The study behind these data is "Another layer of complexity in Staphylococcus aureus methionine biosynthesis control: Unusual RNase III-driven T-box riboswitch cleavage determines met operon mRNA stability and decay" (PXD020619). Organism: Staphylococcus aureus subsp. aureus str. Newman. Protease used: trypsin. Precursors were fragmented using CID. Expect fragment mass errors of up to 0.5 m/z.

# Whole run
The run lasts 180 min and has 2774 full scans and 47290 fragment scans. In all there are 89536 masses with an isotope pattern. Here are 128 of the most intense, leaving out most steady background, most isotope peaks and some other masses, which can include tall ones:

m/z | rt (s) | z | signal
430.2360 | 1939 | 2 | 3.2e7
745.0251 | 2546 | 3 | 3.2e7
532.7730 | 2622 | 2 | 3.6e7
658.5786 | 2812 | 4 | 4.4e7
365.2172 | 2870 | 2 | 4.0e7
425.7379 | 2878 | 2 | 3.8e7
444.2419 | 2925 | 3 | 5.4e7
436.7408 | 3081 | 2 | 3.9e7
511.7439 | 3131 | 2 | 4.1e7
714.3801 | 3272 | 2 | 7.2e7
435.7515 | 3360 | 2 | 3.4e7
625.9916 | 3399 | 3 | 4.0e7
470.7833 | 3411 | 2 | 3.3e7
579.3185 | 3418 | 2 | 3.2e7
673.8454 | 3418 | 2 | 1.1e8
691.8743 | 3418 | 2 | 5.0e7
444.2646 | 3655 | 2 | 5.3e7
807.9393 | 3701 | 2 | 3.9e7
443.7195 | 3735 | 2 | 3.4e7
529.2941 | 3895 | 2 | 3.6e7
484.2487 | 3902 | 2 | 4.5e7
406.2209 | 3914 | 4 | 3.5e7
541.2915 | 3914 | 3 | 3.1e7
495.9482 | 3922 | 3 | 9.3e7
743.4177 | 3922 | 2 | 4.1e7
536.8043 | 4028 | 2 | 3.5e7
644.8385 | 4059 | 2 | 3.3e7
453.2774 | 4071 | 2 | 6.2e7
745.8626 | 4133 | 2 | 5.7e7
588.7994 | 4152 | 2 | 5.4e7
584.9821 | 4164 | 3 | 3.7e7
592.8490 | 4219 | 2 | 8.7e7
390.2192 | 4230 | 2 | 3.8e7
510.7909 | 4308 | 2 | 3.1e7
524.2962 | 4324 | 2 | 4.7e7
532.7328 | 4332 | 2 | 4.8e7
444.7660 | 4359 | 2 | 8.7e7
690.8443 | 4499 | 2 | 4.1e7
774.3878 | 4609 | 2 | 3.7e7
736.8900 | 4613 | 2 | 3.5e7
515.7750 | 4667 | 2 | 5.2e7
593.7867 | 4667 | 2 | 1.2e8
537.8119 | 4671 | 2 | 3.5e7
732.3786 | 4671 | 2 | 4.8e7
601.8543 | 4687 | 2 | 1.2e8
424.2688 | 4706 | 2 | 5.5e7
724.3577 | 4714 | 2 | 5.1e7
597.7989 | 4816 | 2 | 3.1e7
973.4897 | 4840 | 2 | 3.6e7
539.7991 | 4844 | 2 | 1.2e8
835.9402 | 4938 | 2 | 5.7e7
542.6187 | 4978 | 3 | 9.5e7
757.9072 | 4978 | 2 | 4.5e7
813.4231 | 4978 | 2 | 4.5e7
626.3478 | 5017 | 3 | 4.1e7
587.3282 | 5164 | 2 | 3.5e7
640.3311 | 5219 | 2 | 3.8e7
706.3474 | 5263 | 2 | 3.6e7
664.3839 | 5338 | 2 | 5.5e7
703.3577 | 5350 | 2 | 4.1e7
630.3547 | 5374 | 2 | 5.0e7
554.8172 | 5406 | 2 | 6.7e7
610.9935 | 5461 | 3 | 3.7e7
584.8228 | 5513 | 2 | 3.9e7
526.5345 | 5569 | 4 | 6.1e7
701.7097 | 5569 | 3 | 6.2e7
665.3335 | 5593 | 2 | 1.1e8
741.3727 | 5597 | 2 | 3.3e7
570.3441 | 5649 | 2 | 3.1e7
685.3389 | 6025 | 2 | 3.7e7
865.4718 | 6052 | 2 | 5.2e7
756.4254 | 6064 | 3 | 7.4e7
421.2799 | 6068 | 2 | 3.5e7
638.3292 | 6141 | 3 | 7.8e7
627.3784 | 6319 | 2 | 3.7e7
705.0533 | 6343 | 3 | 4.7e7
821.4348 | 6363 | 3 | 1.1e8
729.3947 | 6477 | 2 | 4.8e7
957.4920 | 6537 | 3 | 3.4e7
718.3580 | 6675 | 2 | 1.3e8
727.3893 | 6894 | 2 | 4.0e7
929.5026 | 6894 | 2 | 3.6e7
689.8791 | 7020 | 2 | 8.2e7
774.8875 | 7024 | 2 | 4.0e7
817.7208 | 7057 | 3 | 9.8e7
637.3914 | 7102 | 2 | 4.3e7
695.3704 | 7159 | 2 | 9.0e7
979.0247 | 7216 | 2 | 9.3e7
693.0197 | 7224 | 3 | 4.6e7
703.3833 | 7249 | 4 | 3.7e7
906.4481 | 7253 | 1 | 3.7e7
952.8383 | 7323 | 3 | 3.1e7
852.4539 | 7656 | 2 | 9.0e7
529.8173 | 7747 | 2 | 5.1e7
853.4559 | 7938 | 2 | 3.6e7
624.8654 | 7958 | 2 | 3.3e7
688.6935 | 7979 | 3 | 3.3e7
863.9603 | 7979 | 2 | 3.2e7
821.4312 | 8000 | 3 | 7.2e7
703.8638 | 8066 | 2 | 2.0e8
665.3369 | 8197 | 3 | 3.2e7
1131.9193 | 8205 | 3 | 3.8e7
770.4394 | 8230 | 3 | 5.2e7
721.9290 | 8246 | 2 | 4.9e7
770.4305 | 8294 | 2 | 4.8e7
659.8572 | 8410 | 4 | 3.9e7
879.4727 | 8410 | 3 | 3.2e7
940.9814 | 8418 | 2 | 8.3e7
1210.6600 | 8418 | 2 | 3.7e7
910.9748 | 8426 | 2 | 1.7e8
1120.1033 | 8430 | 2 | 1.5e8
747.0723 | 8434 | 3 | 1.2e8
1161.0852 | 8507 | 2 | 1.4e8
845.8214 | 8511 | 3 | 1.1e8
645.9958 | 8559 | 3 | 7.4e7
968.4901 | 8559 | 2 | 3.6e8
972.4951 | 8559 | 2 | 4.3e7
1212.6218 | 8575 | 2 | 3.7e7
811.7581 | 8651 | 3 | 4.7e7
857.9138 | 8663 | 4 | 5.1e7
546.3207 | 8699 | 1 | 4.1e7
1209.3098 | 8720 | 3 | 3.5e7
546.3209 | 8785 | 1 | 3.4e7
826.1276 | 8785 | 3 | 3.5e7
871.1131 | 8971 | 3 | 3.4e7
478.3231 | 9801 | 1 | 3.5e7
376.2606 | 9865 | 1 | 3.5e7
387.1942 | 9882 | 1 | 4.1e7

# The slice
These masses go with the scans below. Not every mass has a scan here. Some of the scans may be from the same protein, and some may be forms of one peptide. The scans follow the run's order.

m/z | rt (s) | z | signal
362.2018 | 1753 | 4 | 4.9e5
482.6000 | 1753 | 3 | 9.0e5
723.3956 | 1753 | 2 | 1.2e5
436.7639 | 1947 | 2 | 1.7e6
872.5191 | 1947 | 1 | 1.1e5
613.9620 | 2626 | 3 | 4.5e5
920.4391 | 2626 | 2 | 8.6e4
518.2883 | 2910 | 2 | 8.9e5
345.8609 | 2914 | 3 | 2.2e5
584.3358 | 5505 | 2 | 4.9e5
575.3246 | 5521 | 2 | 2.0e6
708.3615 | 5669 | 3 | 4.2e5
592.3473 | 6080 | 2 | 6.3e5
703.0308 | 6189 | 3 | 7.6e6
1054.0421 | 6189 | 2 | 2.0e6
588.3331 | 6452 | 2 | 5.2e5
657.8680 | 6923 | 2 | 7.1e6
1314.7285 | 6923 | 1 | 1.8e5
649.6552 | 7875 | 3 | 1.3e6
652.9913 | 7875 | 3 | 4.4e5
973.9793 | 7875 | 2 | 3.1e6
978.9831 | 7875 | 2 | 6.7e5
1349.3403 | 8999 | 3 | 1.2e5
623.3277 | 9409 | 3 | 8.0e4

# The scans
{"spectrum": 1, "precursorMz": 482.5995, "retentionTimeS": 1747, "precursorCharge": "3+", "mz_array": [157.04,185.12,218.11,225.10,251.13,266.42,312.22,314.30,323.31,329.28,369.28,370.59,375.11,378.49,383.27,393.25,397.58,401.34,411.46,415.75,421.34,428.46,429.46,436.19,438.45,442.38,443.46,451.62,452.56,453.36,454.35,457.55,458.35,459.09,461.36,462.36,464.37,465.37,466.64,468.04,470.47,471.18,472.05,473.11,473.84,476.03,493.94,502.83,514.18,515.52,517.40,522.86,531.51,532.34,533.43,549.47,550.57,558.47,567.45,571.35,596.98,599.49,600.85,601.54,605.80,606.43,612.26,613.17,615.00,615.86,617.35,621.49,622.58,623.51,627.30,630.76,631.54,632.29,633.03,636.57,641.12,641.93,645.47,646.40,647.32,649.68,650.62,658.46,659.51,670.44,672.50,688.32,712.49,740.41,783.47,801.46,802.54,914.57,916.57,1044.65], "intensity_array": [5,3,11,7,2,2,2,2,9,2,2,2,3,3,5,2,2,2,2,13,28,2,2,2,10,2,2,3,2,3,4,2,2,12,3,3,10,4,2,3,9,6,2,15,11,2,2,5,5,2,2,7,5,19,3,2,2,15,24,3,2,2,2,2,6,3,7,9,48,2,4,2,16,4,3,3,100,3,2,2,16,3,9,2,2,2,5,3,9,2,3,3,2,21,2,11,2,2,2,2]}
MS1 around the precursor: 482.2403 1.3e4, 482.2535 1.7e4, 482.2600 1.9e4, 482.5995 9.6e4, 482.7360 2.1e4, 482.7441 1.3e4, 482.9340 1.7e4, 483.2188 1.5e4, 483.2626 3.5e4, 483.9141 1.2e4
Fragment matches:
- 218.11: y2+ +AK
- 532.34: y5+ +GKE
- 645.47: y6+ +L
- 323.31: y6++
- 438.45: y8++ +TE
- 502.83: y9++ +E
- 567.45: y10++ +E
- 631.54: y11++ +K
- 421.34: y11+++
- 459.09: y12+++ +I
- 185.12: b2+ +AI
- 442.38: b4+ +KE
- 571.35: b5+ +E
- 672.50: b6+ +T
- 801.46: b7+ +E
- 401.34: b7++
- 615.00: b11++
- 558.47: y10-H2O++
- 622.58: y11-H2O++
- 533.43: y5+ isotope
- 646.40: y6+ isotope
- 802.54: b7+ isotope
Plausible peptides:
- AIKEETELGKEAK: 99%
Protein: Adenylate kinase (adk, P65201)

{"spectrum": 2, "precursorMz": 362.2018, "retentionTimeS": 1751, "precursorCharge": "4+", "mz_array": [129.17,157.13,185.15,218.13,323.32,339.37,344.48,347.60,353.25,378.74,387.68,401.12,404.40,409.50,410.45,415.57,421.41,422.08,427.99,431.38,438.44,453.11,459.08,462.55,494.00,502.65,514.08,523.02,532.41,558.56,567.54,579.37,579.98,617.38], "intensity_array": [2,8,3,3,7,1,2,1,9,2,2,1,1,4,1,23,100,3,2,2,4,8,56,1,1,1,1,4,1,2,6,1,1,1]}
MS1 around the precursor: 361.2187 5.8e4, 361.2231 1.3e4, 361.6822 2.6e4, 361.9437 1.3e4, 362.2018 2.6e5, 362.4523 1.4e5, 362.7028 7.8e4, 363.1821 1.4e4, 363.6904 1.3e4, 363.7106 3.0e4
Same neutral mass as scan 1, at another charge and at about the same time. The peaks in common include that scan's b2+, y2+, y6++, y8++, y10++, y11+++ and y12+++.
Fragment matches:
- 218.13: y2+ +AK
- 323.32: y6++
- 387.68: y7++ +E
- 438.44: y8++ +T
- 567.54: y10++ +EE
- 421.41: y11+++ +K
- 459.08: y12+++ +I
- 185.15: b2+ +AI
- 453.11: y12-H2O+++
- 157.13: a2+ or b3++
Plausible peptides:
- AIKEETELGKEAK: 99%
Protein: Adenylate kinase (adk, P65201)

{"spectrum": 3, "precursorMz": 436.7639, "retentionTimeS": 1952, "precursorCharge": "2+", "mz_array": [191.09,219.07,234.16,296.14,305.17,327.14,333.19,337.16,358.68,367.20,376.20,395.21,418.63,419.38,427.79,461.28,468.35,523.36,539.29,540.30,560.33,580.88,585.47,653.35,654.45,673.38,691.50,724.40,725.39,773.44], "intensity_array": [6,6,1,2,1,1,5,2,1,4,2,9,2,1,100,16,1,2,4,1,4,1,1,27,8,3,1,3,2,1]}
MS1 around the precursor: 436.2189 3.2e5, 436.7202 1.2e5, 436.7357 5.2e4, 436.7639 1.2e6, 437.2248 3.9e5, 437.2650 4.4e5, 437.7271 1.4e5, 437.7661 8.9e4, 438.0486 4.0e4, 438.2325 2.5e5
Fragment matches:
- 333.19: y3+ +SVK
- 461.28: y4+ +Q
- 560.33: y5+ +V
- 673.38: y6+ +L
- 337.16: y6++
- 395.21: b4-NH3+
- 427.79: precursor-H2O++
Plausible peptides:
- QALVQSVK: 99%
Protein: Uncharacterized protein (NWMN_1820, A0A0H3KHI4)

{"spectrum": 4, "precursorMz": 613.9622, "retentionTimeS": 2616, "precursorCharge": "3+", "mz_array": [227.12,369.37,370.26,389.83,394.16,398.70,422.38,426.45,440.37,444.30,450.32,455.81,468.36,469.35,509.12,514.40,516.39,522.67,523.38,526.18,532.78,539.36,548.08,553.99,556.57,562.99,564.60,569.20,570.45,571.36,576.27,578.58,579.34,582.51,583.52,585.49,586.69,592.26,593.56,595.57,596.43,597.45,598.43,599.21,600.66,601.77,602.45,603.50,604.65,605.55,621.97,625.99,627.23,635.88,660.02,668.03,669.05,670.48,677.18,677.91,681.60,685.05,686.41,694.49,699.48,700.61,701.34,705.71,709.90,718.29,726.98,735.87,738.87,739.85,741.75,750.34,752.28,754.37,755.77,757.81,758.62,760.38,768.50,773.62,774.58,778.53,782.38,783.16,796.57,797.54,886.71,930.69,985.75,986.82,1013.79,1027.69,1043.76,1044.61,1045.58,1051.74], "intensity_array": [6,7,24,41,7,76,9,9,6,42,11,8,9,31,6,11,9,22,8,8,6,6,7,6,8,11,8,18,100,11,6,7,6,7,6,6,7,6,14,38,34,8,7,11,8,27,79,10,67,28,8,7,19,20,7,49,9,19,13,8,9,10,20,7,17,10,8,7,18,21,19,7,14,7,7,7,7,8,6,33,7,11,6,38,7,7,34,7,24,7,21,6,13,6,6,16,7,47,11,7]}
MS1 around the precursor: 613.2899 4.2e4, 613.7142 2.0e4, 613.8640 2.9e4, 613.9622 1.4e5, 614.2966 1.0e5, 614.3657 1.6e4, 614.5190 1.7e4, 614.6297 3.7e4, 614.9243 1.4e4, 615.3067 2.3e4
Fragment matches:
- 370.26: y3+ +ANR(+10.01)
- 469.35: y4+ +V
- 570.45: y5+ +T
- 699.48: y6+ +E
- 796.57: y7+ +P
- 398.70: y7++
- 455.81: y8++ +N
- 782.38: y13++
- 1044.61: b8+
- 686.41: b11++ +PET
- 778.53: y7-H2O+
- 726.98: b12-H2O++
- 571.36: y5+ isotope
- 1045.58: b8+ isotope
Plausible peptides:
- LYQR(+10.01)EDDNPETVANR(+10.01): 99%
Protein: Adenylate kinase (adk, P65201)

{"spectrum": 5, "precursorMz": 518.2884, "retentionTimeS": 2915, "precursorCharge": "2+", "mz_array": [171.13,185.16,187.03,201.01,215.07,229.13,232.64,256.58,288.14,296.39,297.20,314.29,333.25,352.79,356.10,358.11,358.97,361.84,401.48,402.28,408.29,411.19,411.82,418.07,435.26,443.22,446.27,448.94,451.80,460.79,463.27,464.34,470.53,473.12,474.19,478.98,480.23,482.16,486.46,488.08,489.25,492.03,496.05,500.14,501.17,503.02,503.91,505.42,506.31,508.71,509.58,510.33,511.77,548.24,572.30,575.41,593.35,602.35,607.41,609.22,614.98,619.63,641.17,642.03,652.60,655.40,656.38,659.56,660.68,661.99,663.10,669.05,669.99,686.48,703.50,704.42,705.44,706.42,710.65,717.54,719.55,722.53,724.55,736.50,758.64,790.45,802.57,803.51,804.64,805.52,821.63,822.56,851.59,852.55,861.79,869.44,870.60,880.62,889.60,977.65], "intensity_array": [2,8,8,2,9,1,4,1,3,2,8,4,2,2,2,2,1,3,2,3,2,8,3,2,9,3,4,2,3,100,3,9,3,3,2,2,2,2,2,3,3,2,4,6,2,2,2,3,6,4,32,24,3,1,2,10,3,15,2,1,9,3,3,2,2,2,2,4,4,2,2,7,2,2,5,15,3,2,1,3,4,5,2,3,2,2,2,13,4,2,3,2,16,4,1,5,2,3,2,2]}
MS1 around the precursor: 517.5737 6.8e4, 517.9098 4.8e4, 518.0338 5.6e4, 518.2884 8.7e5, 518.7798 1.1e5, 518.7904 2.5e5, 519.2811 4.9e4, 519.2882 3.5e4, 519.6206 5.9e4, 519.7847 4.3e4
Fragment matches:
- 185.16: y1+ +R(+10.01)
- 464.34: y3+ +IR(+10.01)
- 593.35: y4+ +E
- 722.53: y5+ +E
- 821.63: y6+ +V
- 411.19: y6++
- 460.79: y7++ +V
- 215.07: b2+ +DV
- 314.29: b3+ +V
- 443.22: b4+ +E
- 851.59: b7+ +EIR(+10.01)
- 575.41: y4-H2O+
- 704.42: y5-H2O+
- 803.51: y6-H2O+
- 187.03: a2+
- 297.20: y4++ or b3-NH3+
- 509.58: precursor-H2O++
- 804.64: y6-H2O+ isotope
- 852.55: b7+ isotope
Plausible peptides:
- DVVEEIR(+10.01)R(+10.01): 99%
Protein: Uncharacterized protein (NWMN_1820, A0A0H3KHI4)

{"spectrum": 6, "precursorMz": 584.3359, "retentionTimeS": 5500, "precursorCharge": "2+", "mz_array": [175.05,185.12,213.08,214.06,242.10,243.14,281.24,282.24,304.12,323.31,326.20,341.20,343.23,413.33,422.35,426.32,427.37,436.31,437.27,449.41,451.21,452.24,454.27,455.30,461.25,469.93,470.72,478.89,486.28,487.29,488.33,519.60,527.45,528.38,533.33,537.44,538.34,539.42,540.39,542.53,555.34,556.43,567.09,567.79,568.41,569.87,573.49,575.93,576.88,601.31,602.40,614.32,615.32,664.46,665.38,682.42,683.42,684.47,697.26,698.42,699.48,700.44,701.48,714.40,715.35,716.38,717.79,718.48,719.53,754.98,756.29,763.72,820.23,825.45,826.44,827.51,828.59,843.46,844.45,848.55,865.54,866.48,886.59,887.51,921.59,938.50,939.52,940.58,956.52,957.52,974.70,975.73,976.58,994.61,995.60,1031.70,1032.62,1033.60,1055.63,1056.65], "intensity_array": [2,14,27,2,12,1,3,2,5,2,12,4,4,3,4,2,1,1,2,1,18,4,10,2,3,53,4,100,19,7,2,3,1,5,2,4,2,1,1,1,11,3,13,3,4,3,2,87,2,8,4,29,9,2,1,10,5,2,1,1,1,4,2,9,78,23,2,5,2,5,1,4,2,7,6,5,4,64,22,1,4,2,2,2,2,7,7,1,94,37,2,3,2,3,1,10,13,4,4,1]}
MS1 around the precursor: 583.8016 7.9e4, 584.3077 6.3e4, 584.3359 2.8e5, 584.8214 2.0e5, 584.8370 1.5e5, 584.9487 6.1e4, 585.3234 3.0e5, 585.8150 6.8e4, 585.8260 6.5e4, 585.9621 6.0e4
Fragment matches:
- 185.12: y1+ +R(+10.01)
- 282.24: y2+ +P
- 486.28: y4+ +GF
- 601.31: y5+ +D
- 714.40: y6+ +L
- 1031.70: y9+ +GFL
- 341.20: b3+ +K(+8.01)GF
- 454.27: b4+ +L
- 682.42: b6+ +LD
- 886.59: b8+ +GF
- 478.89: y8-H2O++
- 323.31: b3-H2O+
- 664.46: b6-H2O+
- 426.32: a4+
- 455.30: b4+ isotope
- 487.29: y4+ isotope
- 602.40: y5+ isotope
- 683.42: b6+ isotope
Plausible peptides:
- K(+8.01)GFLLDGFPR(+10.01): 99%
Protein: Adenylate kinase (adk, P65201)

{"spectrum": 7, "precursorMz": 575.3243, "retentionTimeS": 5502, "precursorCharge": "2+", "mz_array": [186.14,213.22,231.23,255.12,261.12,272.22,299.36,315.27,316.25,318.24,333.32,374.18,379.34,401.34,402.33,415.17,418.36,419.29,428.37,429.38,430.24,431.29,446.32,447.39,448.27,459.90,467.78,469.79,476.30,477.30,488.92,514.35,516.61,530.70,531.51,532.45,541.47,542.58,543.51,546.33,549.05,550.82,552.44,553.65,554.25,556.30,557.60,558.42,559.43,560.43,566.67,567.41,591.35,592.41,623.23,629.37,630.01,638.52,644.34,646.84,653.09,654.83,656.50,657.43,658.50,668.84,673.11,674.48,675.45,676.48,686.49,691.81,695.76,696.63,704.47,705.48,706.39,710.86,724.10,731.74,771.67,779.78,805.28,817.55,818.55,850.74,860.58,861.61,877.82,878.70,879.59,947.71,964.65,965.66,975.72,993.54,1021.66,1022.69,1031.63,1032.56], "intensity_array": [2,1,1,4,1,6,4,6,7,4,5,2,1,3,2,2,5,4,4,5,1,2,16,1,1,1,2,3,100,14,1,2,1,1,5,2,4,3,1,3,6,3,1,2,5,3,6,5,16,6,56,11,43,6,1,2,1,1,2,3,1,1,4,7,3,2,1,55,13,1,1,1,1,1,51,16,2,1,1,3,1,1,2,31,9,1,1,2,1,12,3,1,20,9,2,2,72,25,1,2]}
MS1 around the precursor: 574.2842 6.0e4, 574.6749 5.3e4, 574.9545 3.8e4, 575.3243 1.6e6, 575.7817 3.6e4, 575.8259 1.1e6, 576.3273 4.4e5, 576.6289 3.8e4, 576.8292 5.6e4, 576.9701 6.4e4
Fragment matches:
- 272.22: y2+ +PR
- 419.29: y3+ +F
- 476.30: y4+ +G
- 591.35: y5+ +D
- 704.47: y6+ +L
- 817.55: y7+ +L
- 964.65: y8+ +F
- 1021.66: y9+ +G
- 333.32: b3+ +KGF
- 446.32: b4+ +L
- 559.43: b5+ +L
- 674.48: b6+ +D
- 878.70: b8+ +GF
- 401.34: y3-H2O+
- 315.27: b3-H2O+
- 316.25: b3-NH3+
- 428.37: b4-H2O+
- 429.38: b4-NH3+
- 541.47: b5-H2O+
- 656.50: b6-H2O+
- 657.43: b6-NH3+
- 418.36: a4+
- 531.51: a5+
- 566.67: precursor-H2O++
- 430.24: b4-NH3+ isotope
- 447.39: b4+ isotope
- 477.30: y4+ isotope
- 560.43: b5+ isotope
- 592.41: y5+ isotope
- 658.50: b6-NH3+ isotope
- 675.45: b6+ isotope
- 705.48: y6+ isotope
- 818.55: y7+ isotope
- 879.59: b8+ isotope
- 965.66: y8+ isotope
- 1022.69: y9+ isotope
Plausible peptides:
- KGFLLDGFPR: 99%
Protein: Adenylate kinase (adk, P65201)

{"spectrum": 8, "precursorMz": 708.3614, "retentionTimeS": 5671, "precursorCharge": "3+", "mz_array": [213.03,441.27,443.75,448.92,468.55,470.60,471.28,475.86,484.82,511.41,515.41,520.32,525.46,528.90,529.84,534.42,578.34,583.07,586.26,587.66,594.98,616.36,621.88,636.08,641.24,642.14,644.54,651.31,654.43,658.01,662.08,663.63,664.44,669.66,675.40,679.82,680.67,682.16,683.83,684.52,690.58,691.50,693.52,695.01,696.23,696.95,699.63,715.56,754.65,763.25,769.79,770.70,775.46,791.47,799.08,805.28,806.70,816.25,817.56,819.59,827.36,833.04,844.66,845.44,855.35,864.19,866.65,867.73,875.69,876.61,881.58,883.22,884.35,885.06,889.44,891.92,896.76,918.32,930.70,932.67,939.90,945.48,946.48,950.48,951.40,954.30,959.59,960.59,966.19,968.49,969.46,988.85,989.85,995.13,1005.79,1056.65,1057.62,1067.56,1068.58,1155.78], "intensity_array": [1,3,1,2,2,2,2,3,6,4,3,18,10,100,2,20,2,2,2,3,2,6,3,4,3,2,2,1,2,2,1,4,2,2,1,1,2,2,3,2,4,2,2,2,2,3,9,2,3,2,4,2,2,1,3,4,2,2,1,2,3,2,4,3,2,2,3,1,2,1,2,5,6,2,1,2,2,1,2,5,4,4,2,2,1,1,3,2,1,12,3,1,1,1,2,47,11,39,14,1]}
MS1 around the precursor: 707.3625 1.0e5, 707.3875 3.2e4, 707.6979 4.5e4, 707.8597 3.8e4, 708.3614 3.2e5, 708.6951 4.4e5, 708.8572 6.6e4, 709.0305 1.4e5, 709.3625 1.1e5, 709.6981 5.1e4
Fragment matches:
- 515.41: y5+
- 715.56: y7+ +VT
- 844.66: y8+ +E
- 959.59: y9+ +D
- 1056.65: y10+ +P
- 528.90: y10++
- 578.34: y11++ +V
- 699.63: y13++ +EL
- 855.35: b7+
- 968.49: b8+ +L
- 484.82: b8++
- 1067.56: b9+ +V
- 534.42: b9++
- 583.07: b10++ +P
- 754.65: b13++ +DEV
- 883.22: b16++ +TVG
- 950.48: b8-H2O+
- 525.46: b9-H2O++
- 951.40: b8-H2O+ isotope
- 960.59: y9+ isotope
- 969.46: b8+ isotope
- 1057.62: y10+ isotope
- 1068.58: b9+ isotope
Plausible peptides:
- SYM(+15.99)DRGELVPDEVTVGIVK: 99%
Protein: Adenylate kinase (adk, P65201)

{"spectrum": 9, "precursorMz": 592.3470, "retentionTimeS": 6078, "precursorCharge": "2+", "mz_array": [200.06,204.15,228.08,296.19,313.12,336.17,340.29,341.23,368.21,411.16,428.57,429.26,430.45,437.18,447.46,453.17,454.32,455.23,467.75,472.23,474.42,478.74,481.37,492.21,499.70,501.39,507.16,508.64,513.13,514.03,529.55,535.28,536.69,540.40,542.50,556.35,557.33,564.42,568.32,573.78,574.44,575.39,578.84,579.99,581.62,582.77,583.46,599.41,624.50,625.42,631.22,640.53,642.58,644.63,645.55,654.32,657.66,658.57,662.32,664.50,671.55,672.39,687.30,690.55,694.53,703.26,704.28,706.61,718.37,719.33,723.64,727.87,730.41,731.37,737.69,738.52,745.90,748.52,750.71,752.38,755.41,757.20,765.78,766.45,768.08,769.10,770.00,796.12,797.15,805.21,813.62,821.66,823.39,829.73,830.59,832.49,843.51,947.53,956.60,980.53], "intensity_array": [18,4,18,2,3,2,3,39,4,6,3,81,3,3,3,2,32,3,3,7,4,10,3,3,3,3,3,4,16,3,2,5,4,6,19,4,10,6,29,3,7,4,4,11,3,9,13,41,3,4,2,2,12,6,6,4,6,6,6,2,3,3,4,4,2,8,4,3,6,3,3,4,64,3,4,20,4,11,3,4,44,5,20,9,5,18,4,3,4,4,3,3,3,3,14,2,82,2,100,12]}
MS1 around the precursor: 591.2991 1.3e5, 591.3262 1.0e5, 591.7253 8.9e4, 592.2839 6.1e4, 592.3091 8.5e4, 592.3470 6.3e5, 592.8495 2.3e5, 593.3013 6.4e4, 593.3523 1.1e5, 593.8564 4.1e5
Fragment matches:
- 204.15: y2+ +GK
- 429.26: y5+ +PGA
- 542.50: y6+ +L
- 599.41: y7+ +G
- 730.41: y8+ +M
- 843.51: y9+ +L
- 956.60: y10+ +I
- 478.74: y10++
- 228.08: b2+ +NI
- 341.23: b3+ +I
- 454.32: b4+ +L
- 755.41: b7+ +MGL
- 980.53: b10+ +PGA
- 568.32: b5-NH3+
- 625.42: b6-NH3+
- 738.52: b7-NH3+
- 200.06: a2+
- 557.33: a5+
- 583.46: precursor-H2O++
- 430.45: y5+ isotope
- 455.23: b4+ isotope
- 731.37: y8+ isotope
Plausible peptides:
- NIILMGLPGAGK: 99%
Protein: Adenylate kinase (adk, P65201)

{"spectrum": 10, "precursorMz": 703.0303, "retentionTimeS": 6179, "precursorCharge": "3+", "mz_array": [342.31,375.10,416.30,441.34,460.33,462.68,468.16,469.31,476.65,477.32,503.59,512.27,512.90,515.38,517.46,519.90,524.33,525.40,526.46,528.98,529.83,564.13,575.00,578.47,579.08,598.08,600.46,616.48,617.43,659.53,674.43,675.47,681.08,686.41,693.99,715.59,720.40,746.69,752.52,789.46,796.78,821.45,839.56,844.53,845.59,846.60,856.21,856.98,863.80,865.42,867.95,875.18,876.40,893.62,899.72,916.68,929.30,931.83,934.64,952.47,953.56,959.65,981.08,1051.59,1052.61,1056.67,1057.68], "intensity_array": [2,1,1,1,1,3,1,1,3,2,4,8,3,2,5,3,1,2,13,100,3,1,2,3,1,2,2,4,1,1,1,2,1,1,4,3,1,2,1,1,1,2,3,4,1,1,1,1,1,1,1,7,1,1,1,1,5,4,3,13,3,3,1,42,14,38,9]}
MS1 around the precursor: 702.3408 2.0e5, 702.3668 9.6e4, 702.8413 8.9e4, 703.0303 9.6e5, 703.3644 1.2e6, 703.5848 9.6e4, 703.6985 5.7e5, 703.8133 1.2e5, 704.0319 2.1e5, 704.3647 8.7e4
Against scan 8, this peptide measures about 15.99 Da lighter. Shared peaks include that scan's y7+, y8+, y9+, y10+, y10++ and y11++. Moved by the same mass, divided by the ion's charge: that scan's b8+ to 952.47, b9+ to 1051.59, b9++ to 526.46, b13++ to 746.69, b16++ to 875.18.
Fragment matches:
- 616.48: y6+
- 715.59: y7+ +V
- 844.53: y8+ +E
- 959.65: y9+ +D
- 1056.67: y10+ +P
- 528.98: y10++
- 578.47: y11++ +V
- 929.30: y17++
- 952.47: b8+
- 1051.59: b9+ +V
- 526.46: b9++
- 746.69: b13++
- 875.18: b16++ +TVG
- 519.90: y10-H2O++
- 517.46: b9-H2O++
- 617.43: y6+ isotope
- 845.59: y8+ isotope
- 953.56: b8+ isotope
- 1052.61: b9+ isotope
- 1057.68: y10+ isotope
Plausible peptides:
- SYMDRGELVPDEVTVGIVK: 99%
Protein: Adenylate kinase (adk, P65201)

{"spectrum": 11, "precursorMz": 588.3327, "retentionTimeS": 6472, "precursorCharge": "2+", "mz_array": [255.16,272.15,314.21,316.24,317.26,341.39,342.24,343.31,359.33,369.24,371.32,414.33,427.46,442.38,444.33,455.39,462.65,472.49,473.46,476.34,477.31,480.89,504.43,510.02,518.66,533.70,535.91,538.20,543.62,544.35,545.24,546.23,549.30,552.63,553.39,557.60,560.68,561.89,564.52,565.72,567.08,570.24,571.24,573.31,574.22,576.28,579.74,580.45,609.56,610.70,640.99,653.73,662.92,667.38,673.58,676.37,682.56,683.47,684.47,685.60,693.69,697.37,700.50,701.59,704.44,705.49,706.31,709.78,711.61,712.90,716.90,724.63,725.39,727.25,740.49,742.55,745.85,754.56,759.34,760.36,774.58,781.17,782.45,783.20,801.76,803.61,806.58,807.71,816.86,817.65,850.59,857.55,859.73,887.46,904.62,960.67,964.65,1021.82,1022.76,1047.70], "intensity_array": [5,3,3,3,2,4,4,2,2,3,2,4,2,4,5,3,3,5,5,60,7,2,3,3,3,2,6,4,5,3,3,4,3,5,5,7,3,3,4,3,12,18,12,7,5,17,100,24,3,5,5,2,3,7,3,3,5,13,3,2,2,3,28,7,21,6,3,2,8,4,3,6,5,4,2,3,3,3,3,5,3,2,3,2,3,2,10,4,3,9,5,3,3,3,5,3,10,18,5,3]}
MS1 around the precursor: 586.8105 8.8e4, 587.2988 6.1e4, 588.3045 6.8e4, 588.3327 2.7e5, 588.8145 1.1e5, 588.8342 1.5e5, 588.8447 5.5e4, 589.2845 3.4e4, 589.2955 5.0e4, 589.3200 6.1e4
Compared with scan 7, the neutral mass is about 26.02 Da heavier. The peaks in common include scan 7's y4+, y6+, y7+, y8+ and y9+. Shifted by that mass: scan 7's b3+ to 359.33, b6+ to 700.50, b8+ to 904.62.
Fragment matches:
- 476.34: y4+
- 704.44: y6+ +LD
- 817.65: y7+ +L
- 964.65: y8+ +F
- 1021.82: y9+ +G
- 359.33: b3+ +(+26.02)-KGF
- 700.50: b6+ +LLD
- 904.62: b8+ +GF
- 341.39: b3-H2O+
- 342.24: b3-NH3+
- 455.39: b4-NH3+
- 682.56: b6-H2O+
- 683.47: b6-NH3+
- 740.49: b7-NH3+
- 579.74: precursor-H2O++
- 477.31: y4+ isotope
- 684.47: b6-NH3+ isotope
- 701.59: b6+ isotope
- 705.49: y6+ isotope
- 1022.76: y9+ isotope
Plausible peptides:
- (+26.02)-KGFLLDGFPR: 85%
Protein: Adenylate kinase (adk, P65201)

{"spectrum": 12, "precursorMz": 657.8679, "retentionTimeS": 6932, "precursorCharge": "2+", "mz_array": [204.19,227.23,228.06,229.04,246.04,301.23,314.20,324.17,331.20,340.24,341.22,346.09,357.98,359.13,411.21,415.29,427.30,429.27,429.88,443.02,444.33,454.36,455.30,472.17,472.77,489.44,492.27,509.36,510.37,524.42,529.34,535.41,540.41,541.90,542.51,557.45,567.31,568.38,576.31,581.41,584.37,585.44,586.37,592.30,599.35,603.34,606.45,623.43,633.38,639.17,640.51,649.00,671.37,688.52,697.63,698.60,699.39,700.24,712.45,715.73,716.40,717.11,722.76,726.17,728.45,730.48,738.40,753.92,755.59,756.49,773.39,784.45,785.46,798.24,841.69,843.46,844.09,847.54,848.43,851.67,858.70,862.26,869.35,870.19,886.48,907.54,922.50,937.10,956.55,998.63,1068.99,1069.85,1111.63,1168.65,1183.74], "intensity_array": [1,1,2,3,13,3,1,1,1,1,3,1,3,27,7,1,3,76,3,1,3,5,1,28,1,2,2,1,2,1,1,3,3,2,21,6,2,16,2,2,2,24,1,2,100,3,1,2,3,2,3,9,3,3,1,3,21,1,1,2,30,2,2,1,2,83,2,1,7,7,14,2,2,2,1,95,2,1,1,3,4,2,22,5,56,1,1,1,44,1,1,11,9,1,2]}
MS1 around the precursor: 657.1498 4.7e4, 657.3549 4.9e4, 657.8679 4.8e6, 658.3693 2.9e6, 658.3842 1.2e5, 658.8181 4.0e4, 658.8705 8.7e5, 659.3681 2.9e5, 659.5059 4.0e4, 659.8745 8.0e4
Against scan 9, this peptide measures about 131.04 Da heavier. Recurring here: that scan's y5+, y6+, y7+, y8+, y9+ and y10+. Shifted by that mass: that scan's b2+ to 359.13 (b3+ here), b3+ to 472.17 (b4+ here), b4+ to 585.44 (b5+ here), b7+ to 886.48 (b8+ here), b10+ to 1111.63 (b11+ here).
Fragment matches:
- 429.27: y5+
- 542.51: y6+ +L
- 599.35: y7+ +G
- 730.48: y8+ +M
- 843.46: y9+ +L
- 956.55: y10+ +I
- 535.41: y11++ +I
- 592.30: y12++ +N
- 246.04: b2+ +MN
- 359.13: b3+ +I
- 472.17: b4+ +I
- 585.44: b5+ +L
- 716.40: b6+ +M
- 773.39: b7+ +G
- 886.48: b8+ +L
- 1111.63: b11+ +PGA
- 411.21: y5-H2O+
- 229.04: b2-NH3+
- 341.22: b3-H2O+
- 454.36: b4-H2O+
- 567.31: b5-H2O+
- 568.38: b5-NH3+
- 699.39: b6-NH3+
- 756.49: b7-NH3+
- 869.35: b8-NH3+
- 444.33: a4+
- 557.45: a5+
- 649.00: precursor-H2O++
- 586.37: b5+ isotope
- 700.24: b6-NH3+ isotope
- 870.19: b8-NH3+ isotope
Plausible peptides:
- MNIILMGLPGAGK: 99%
Protein: Adenylate kinase (adk, P65201)

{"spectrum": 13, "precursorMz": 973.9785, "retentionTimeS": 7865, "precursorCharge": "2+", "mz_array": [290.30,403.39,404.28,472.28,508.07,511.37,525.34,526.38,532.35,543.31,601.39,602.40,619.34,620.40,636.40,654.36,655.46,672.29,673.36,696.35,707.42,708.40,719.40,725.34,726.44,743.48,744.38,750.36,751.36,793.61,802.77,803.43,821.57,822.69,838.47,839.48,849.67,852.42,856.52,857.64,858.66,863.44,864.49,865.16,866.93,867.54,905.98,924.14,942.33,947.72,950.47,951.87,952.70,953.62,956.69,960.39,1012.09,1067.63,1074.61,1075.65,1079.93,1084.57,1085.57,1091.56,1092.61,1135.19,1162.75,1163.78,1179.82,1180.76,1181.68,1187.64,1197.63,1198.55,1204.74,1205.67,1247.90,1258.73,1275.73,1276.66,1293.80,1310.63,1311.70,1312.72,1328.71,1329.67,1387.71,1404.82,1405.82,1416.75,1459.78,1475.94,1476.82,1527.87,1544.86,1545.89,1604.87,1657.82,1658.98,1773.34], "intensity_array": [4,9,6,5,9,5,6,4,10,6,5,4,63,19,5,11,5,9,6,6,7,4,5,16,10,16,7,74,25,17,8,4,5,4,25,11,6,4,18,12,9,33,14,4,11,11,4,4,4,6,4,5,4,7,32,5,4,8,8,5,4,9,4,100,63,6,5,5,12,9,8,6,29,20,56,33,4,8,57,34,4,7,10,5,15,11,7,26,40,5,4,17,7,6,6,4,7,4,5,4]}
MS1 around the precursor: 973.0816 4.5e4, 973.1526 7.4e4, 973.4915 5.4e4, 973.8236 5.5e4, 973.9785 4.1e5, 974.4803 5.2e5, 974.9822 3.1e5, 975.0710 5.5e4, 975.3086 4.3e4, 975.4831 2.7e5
Fragment matches:
- 290.30: y2+ +DR
- 403.39: y3+ +L
- 532.35: y4+ +E
- 619.34: y5+ +S
- 750.36: y6+ +M
- 863.44: y7+ +I
- 1091.56: y9+ +NN
- 1204.74: y10+ +L
- 1275.73: y11+ +A
- 1404.82: y12+ +E
- 1475.94: y13+ +A
- 866.93: y15++ +EQ
- 472.28: b4+
- 543.31: b5+ +A
- 672.29: b6+ +E
- 743.48: b7+ +A
- 856.52: b8+ +L
- 1084.57: b10+ +NN
- 1197.63: b11+ +I
- 1328.71: b12+ +M
- 1544.86: b14+ +SE
- 1657.82: b15+ +L
- 601.39: y5-H2O+
- 1074.61: y9-NH3+
- 1187.64: y10-NH3+
- 1258.73: y11-NH3+
- 793.61: y14-H2O++
- 525.34: b5-H2O+
- 654.36: b6-H2O+
- 725.34: b7-H2O+
- 838.47: b8-H2O+
- 953.62: b9-NH3+
- 1067.63: b10-NH3+
- 1310.63: b12-H2O+
- 1311.70: b12-NH3+
- 1527.87: b14-NH3+
- 620.40: y5+ isotope
- 744.38: b7+ isotope
- 751.36: y6+ isotope
- 857.64: b8+ isotope
- 864.49: y7+ isotope
- 1075.65: y9-NH3+ isotope
- 1085.57: b10+ isotope
- 1092.61: y9+ isotope
- 1198.55: b11+ isotope
- 1205.67: y10+ isotope
- 1276.66: y11+ isotope
- 1312.72: b12-NH3+ isotope
- 1329.67: b12+ isotope
- 1476.82: y13+ isotope
- 1545.89: b14+ isotope
Plausible peptides:
- TIEQAEALNNIMSELDR: 99%
Protein: Adenylate kinase (adk, P65201)

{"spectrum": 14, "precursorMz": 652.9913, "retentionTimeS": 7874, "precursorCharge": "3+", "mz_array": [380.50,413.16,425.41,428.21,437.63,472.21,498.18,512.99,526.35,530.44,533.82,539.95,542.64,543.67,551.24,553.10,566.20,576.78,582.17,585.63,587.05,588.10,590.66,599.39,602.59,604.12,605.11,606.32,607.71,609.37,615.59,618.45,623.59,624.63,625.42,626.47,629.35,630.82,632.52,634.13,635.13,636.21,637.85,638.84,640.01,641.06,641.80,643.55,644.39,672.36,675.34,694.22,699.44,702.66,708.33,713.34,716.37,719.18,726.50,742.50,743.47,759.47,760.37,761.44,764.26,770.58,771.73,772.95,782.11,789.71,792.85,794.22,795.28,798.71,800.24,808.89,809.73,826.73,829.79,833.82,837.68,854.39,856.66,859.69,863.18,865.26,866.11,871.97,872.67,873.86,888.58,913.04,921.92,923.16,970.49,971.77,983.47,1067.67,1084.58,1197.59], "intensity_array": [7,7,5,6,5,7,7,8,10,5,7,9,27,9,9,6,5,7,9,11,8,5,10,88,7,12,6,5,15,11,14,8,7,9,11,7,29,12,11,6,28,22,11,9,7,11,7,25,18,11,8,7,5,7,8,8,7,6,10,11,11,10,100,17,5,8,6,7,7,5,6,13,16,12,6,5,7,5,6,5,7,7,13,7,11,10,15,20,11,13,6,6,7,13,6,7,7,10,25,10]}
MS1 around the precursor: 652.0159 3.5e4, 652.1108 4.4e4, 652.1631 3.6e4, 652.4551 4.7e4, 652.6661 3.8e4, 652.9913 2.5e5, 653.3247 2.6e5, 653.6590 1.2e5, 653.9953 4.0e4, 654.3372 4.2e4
Relative to scan 13, the neutral mass is about 10.01 Da heavier. Recurring here: scan 13's b4+, b6+, b8+ and b10+. Shifted by that mass, divided by the ion's charge: scan 13's y5+ to 629.35, y6+ to 760.37, y15++ to 871.97.
Fragment matches:
- 629.35: y5+
- 760.37: y6+ +M
- 551.24: y9++ +NNI
- 643.55: y11++ +AL
- 871.97: y15++
- 472.21: b4+
- 672.36: b6+ +AE
- 856.66: b8+ +AL
- 1084.58: b10+ +NN
- 599.39: b11++ +I
- 742.50: y6-H2O+
- 526.35: b5-NH3+
- 726.50: b7-NH3+
- 1197.59: b11+ or y10-NH3+
- 761.44: y6+ isotope
Plausible peptides:
- TIEQAEALNNIMSELDR(+10.01): 99%
Protein: Adenylate kinase (adk, P65201)

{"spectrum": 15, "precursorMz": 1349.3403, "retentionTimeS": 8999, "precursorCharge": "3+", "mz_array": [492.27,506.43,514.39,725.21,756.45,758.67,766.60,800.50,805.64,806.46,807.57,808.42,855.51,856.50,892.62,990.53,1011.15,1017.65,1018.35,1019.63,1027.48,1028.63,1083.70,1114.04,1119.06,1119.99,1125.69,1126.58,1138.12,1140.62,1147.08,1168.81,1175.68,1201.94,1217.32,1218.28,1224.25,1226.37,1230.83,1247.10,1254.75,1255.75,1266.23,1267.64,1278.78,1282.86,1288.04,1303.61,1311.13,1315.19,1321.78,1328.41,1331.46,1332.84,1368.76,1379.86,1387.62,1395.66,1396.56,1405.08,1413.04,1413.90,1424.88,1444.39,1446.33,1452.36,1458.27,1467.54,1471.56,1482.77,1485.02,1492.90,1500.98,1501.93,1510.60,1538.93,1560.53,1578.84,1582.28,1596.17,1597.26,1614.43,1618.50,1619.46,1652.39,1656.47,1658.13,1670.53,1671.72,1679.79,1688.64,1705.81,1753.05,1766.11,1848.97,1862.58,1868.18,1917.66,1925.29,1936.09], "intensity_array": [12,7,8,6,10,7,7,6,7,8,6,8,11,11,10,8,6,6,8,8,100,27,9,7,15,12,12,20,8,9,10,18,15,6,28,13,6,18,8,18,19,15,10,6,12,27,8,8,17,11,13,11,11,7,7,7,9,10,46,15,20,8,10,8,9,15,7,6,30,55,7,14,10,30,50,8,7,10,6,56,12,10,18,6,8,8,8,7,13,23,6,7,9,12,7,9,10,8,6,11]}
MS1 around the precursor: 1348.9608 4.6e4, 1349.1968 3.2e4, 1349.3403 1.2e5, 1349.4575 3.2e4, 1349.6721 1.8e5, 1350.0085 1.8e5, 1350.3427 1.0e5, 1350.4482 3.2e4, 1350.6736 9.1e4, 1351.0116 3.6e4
Fragment matches:
- 1027.48: y8+
- 514.39: y8++
- 1126.58: y9+ +V
- 1368.76: y11+ +IE
- 1482.77: y12+ +N
- 1538.93: y26++
- 1596.17: y27++ +N
- 1652.39: y28++ +L
- 856.50: b8+
- 1083.70: b19++
- 1226.37: b22++ +DAV
- 1282.86: b23++ +I
- 1396.56: b25++ +NI
- 1510.60: b27++ +EV
- 1578.84: y13-NH3+
- 1217.32: b22-H2O++
- 1614.43: b29-H2O++
- 1028.63: y8+ isotope
Plausible peptides:
- TIEQAEALNNIMSELDR(+10.01)NIDAVINIEVPEEELMNR(+10.01): 90%
Protein: Adenylate kinase (adk, P65201)

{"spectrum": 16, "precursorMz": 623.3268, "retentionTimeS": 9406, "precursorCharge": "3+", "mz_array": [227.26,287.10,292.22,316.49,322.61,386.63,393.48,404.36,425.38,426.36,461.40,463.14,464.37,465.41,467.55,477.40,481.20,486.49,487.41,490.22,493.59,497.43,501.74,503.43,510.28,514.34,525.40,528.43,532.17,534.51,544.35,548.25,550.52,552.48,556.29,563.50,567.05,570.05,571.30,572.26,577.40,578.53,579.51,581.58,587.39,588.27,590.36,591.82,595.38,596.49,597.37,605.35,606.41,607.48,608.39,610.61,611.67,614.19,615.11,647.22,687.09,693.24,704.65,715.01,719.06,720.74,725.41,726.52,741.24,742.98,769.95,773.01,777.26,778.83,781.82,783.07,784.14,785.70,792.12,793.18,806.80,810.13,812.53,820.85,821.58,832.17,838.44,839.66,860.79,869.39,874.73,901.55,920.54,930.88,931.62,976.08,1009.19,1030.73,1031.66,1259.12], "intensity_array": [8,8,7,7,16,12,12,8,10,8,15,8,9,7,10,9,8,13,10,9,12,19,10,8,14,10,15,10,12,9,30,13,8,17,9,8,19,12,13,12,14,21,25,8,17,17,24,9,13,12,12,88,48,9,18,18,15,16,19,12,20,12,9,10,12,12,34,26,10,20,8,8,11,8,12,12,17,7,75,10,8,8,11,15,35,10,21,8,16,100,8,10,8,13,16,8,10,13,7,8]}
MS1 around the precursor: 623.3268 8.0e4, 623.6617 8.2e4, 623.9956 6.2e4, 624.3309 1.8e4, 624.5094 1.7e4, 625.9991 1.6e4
Fragment matches:
- 497.43: y4+
- 610.61: y5+ +I
- 725.41: y6+ +D
- 838.44: y7+ +I
- 792.12: y14++
- 587.39: b5+
- 931.62: b8+ +TKD
- 1030.73: b9+ +V
- 742.98: b13++
- 869.39: b15++ +DH
- 821.58: y7-NH3+
- 1031.66: b9+ isotope
Plausible peptides:
- (+57.02)-DISDVTKDVIDILDHL: 70%
Protein: Adenylate kinase (adk, P65201), if the peptide is right

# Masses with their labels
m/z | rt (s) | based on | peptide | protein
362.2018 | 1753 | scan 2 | AIKEETELGKEAK | adk
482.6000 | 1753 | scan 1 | AIKEETELGKEAK | adk
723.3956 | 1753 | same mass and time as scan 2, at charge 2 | AIKEETELGKEAK | adk
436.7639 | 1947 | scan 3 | QALVQSVK | Uncharacterized protein (A0A0H3KHI4)
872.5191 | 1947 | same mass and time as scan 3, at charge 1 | QALVQSVK | Uncharacterized protein (A0A0H3KHI4)
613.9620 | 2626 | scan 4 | LYQR(+10.01)EDDNPETVANR(+10.01) | adk
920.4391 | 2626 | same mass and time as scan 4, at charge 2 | LYQR(+10.01)EDDNPETVANR(+10.01) | adk
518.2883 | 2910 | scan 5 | DVVEEIR(+10.01)R(+10.01) | Uncharacterized protein (A0A0H3KHI4)
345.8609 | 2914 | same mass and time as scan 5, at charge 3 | DVVEEIR(+10.01)R(+10.01) | Uncharacterized protein (A0A0H3KHI4)
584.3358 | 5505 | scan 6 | K(+8.01)GFLLDGFPR(+10.01) | adk
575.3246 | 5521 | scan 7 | KGFLLDGFPR | adk
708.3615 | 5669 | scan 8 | SYM(+15.99)DRGELVPDEVTVGIVK | adk
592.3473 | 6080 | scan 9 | NIILMGLPGAGK | adk
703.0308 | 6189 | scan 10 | SYMDRGELVPDEVTVGIVK | adk
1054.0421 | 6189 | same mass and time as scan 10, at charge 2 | SYMDRGELVPDEVTVGIVK | adk
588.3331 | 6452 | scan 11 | (+26.02)-KGFLLDGFPR | adk
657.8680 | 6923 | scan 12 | MNIILMGLPGAGK | adk
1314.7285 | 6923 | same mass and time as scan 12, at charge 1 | MNIILMGLPGAGK | adk
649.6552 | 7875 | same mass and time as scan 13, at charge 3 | TIEQAEALNNIMSELDR | adk
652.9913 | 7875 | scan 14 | TIEQAEALNNIMSELDR(+10.01) | adk
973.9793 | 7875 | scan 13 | TIEQAEALNNIMSELDR | adk
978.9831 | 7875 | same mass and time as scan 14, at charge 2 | TIEQAEALNNIMSELDR(+10.01) | adk
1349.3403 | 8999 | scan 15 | TIEQAEALNNIMSELDR(+10.01)NIDAVINIEVPEEELMNR(+10.01) | adk
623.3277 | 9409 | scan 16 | (+57.02)-DISDVTKDVIDILDHL (uncertain) | adk, if the peptide is right

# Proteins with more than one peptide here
- Scans 1, 2, 4, 6, 7, 8, 9, 10, 11, 12, 13, 14 and 15: 8 peptides of Adenylate kinase (adk, P65201). These scans cover residues 1-13, 38-69, 79-123 and 157-171 of its 215 residues. Scan 16 may belong here too.
- Scans 3 and 5: 2 peptides of Uncharacterized protein (NWMN_1820, A0A0H3KHI4). These scans cover residues 28-35 and 61-68 of its 91 residues.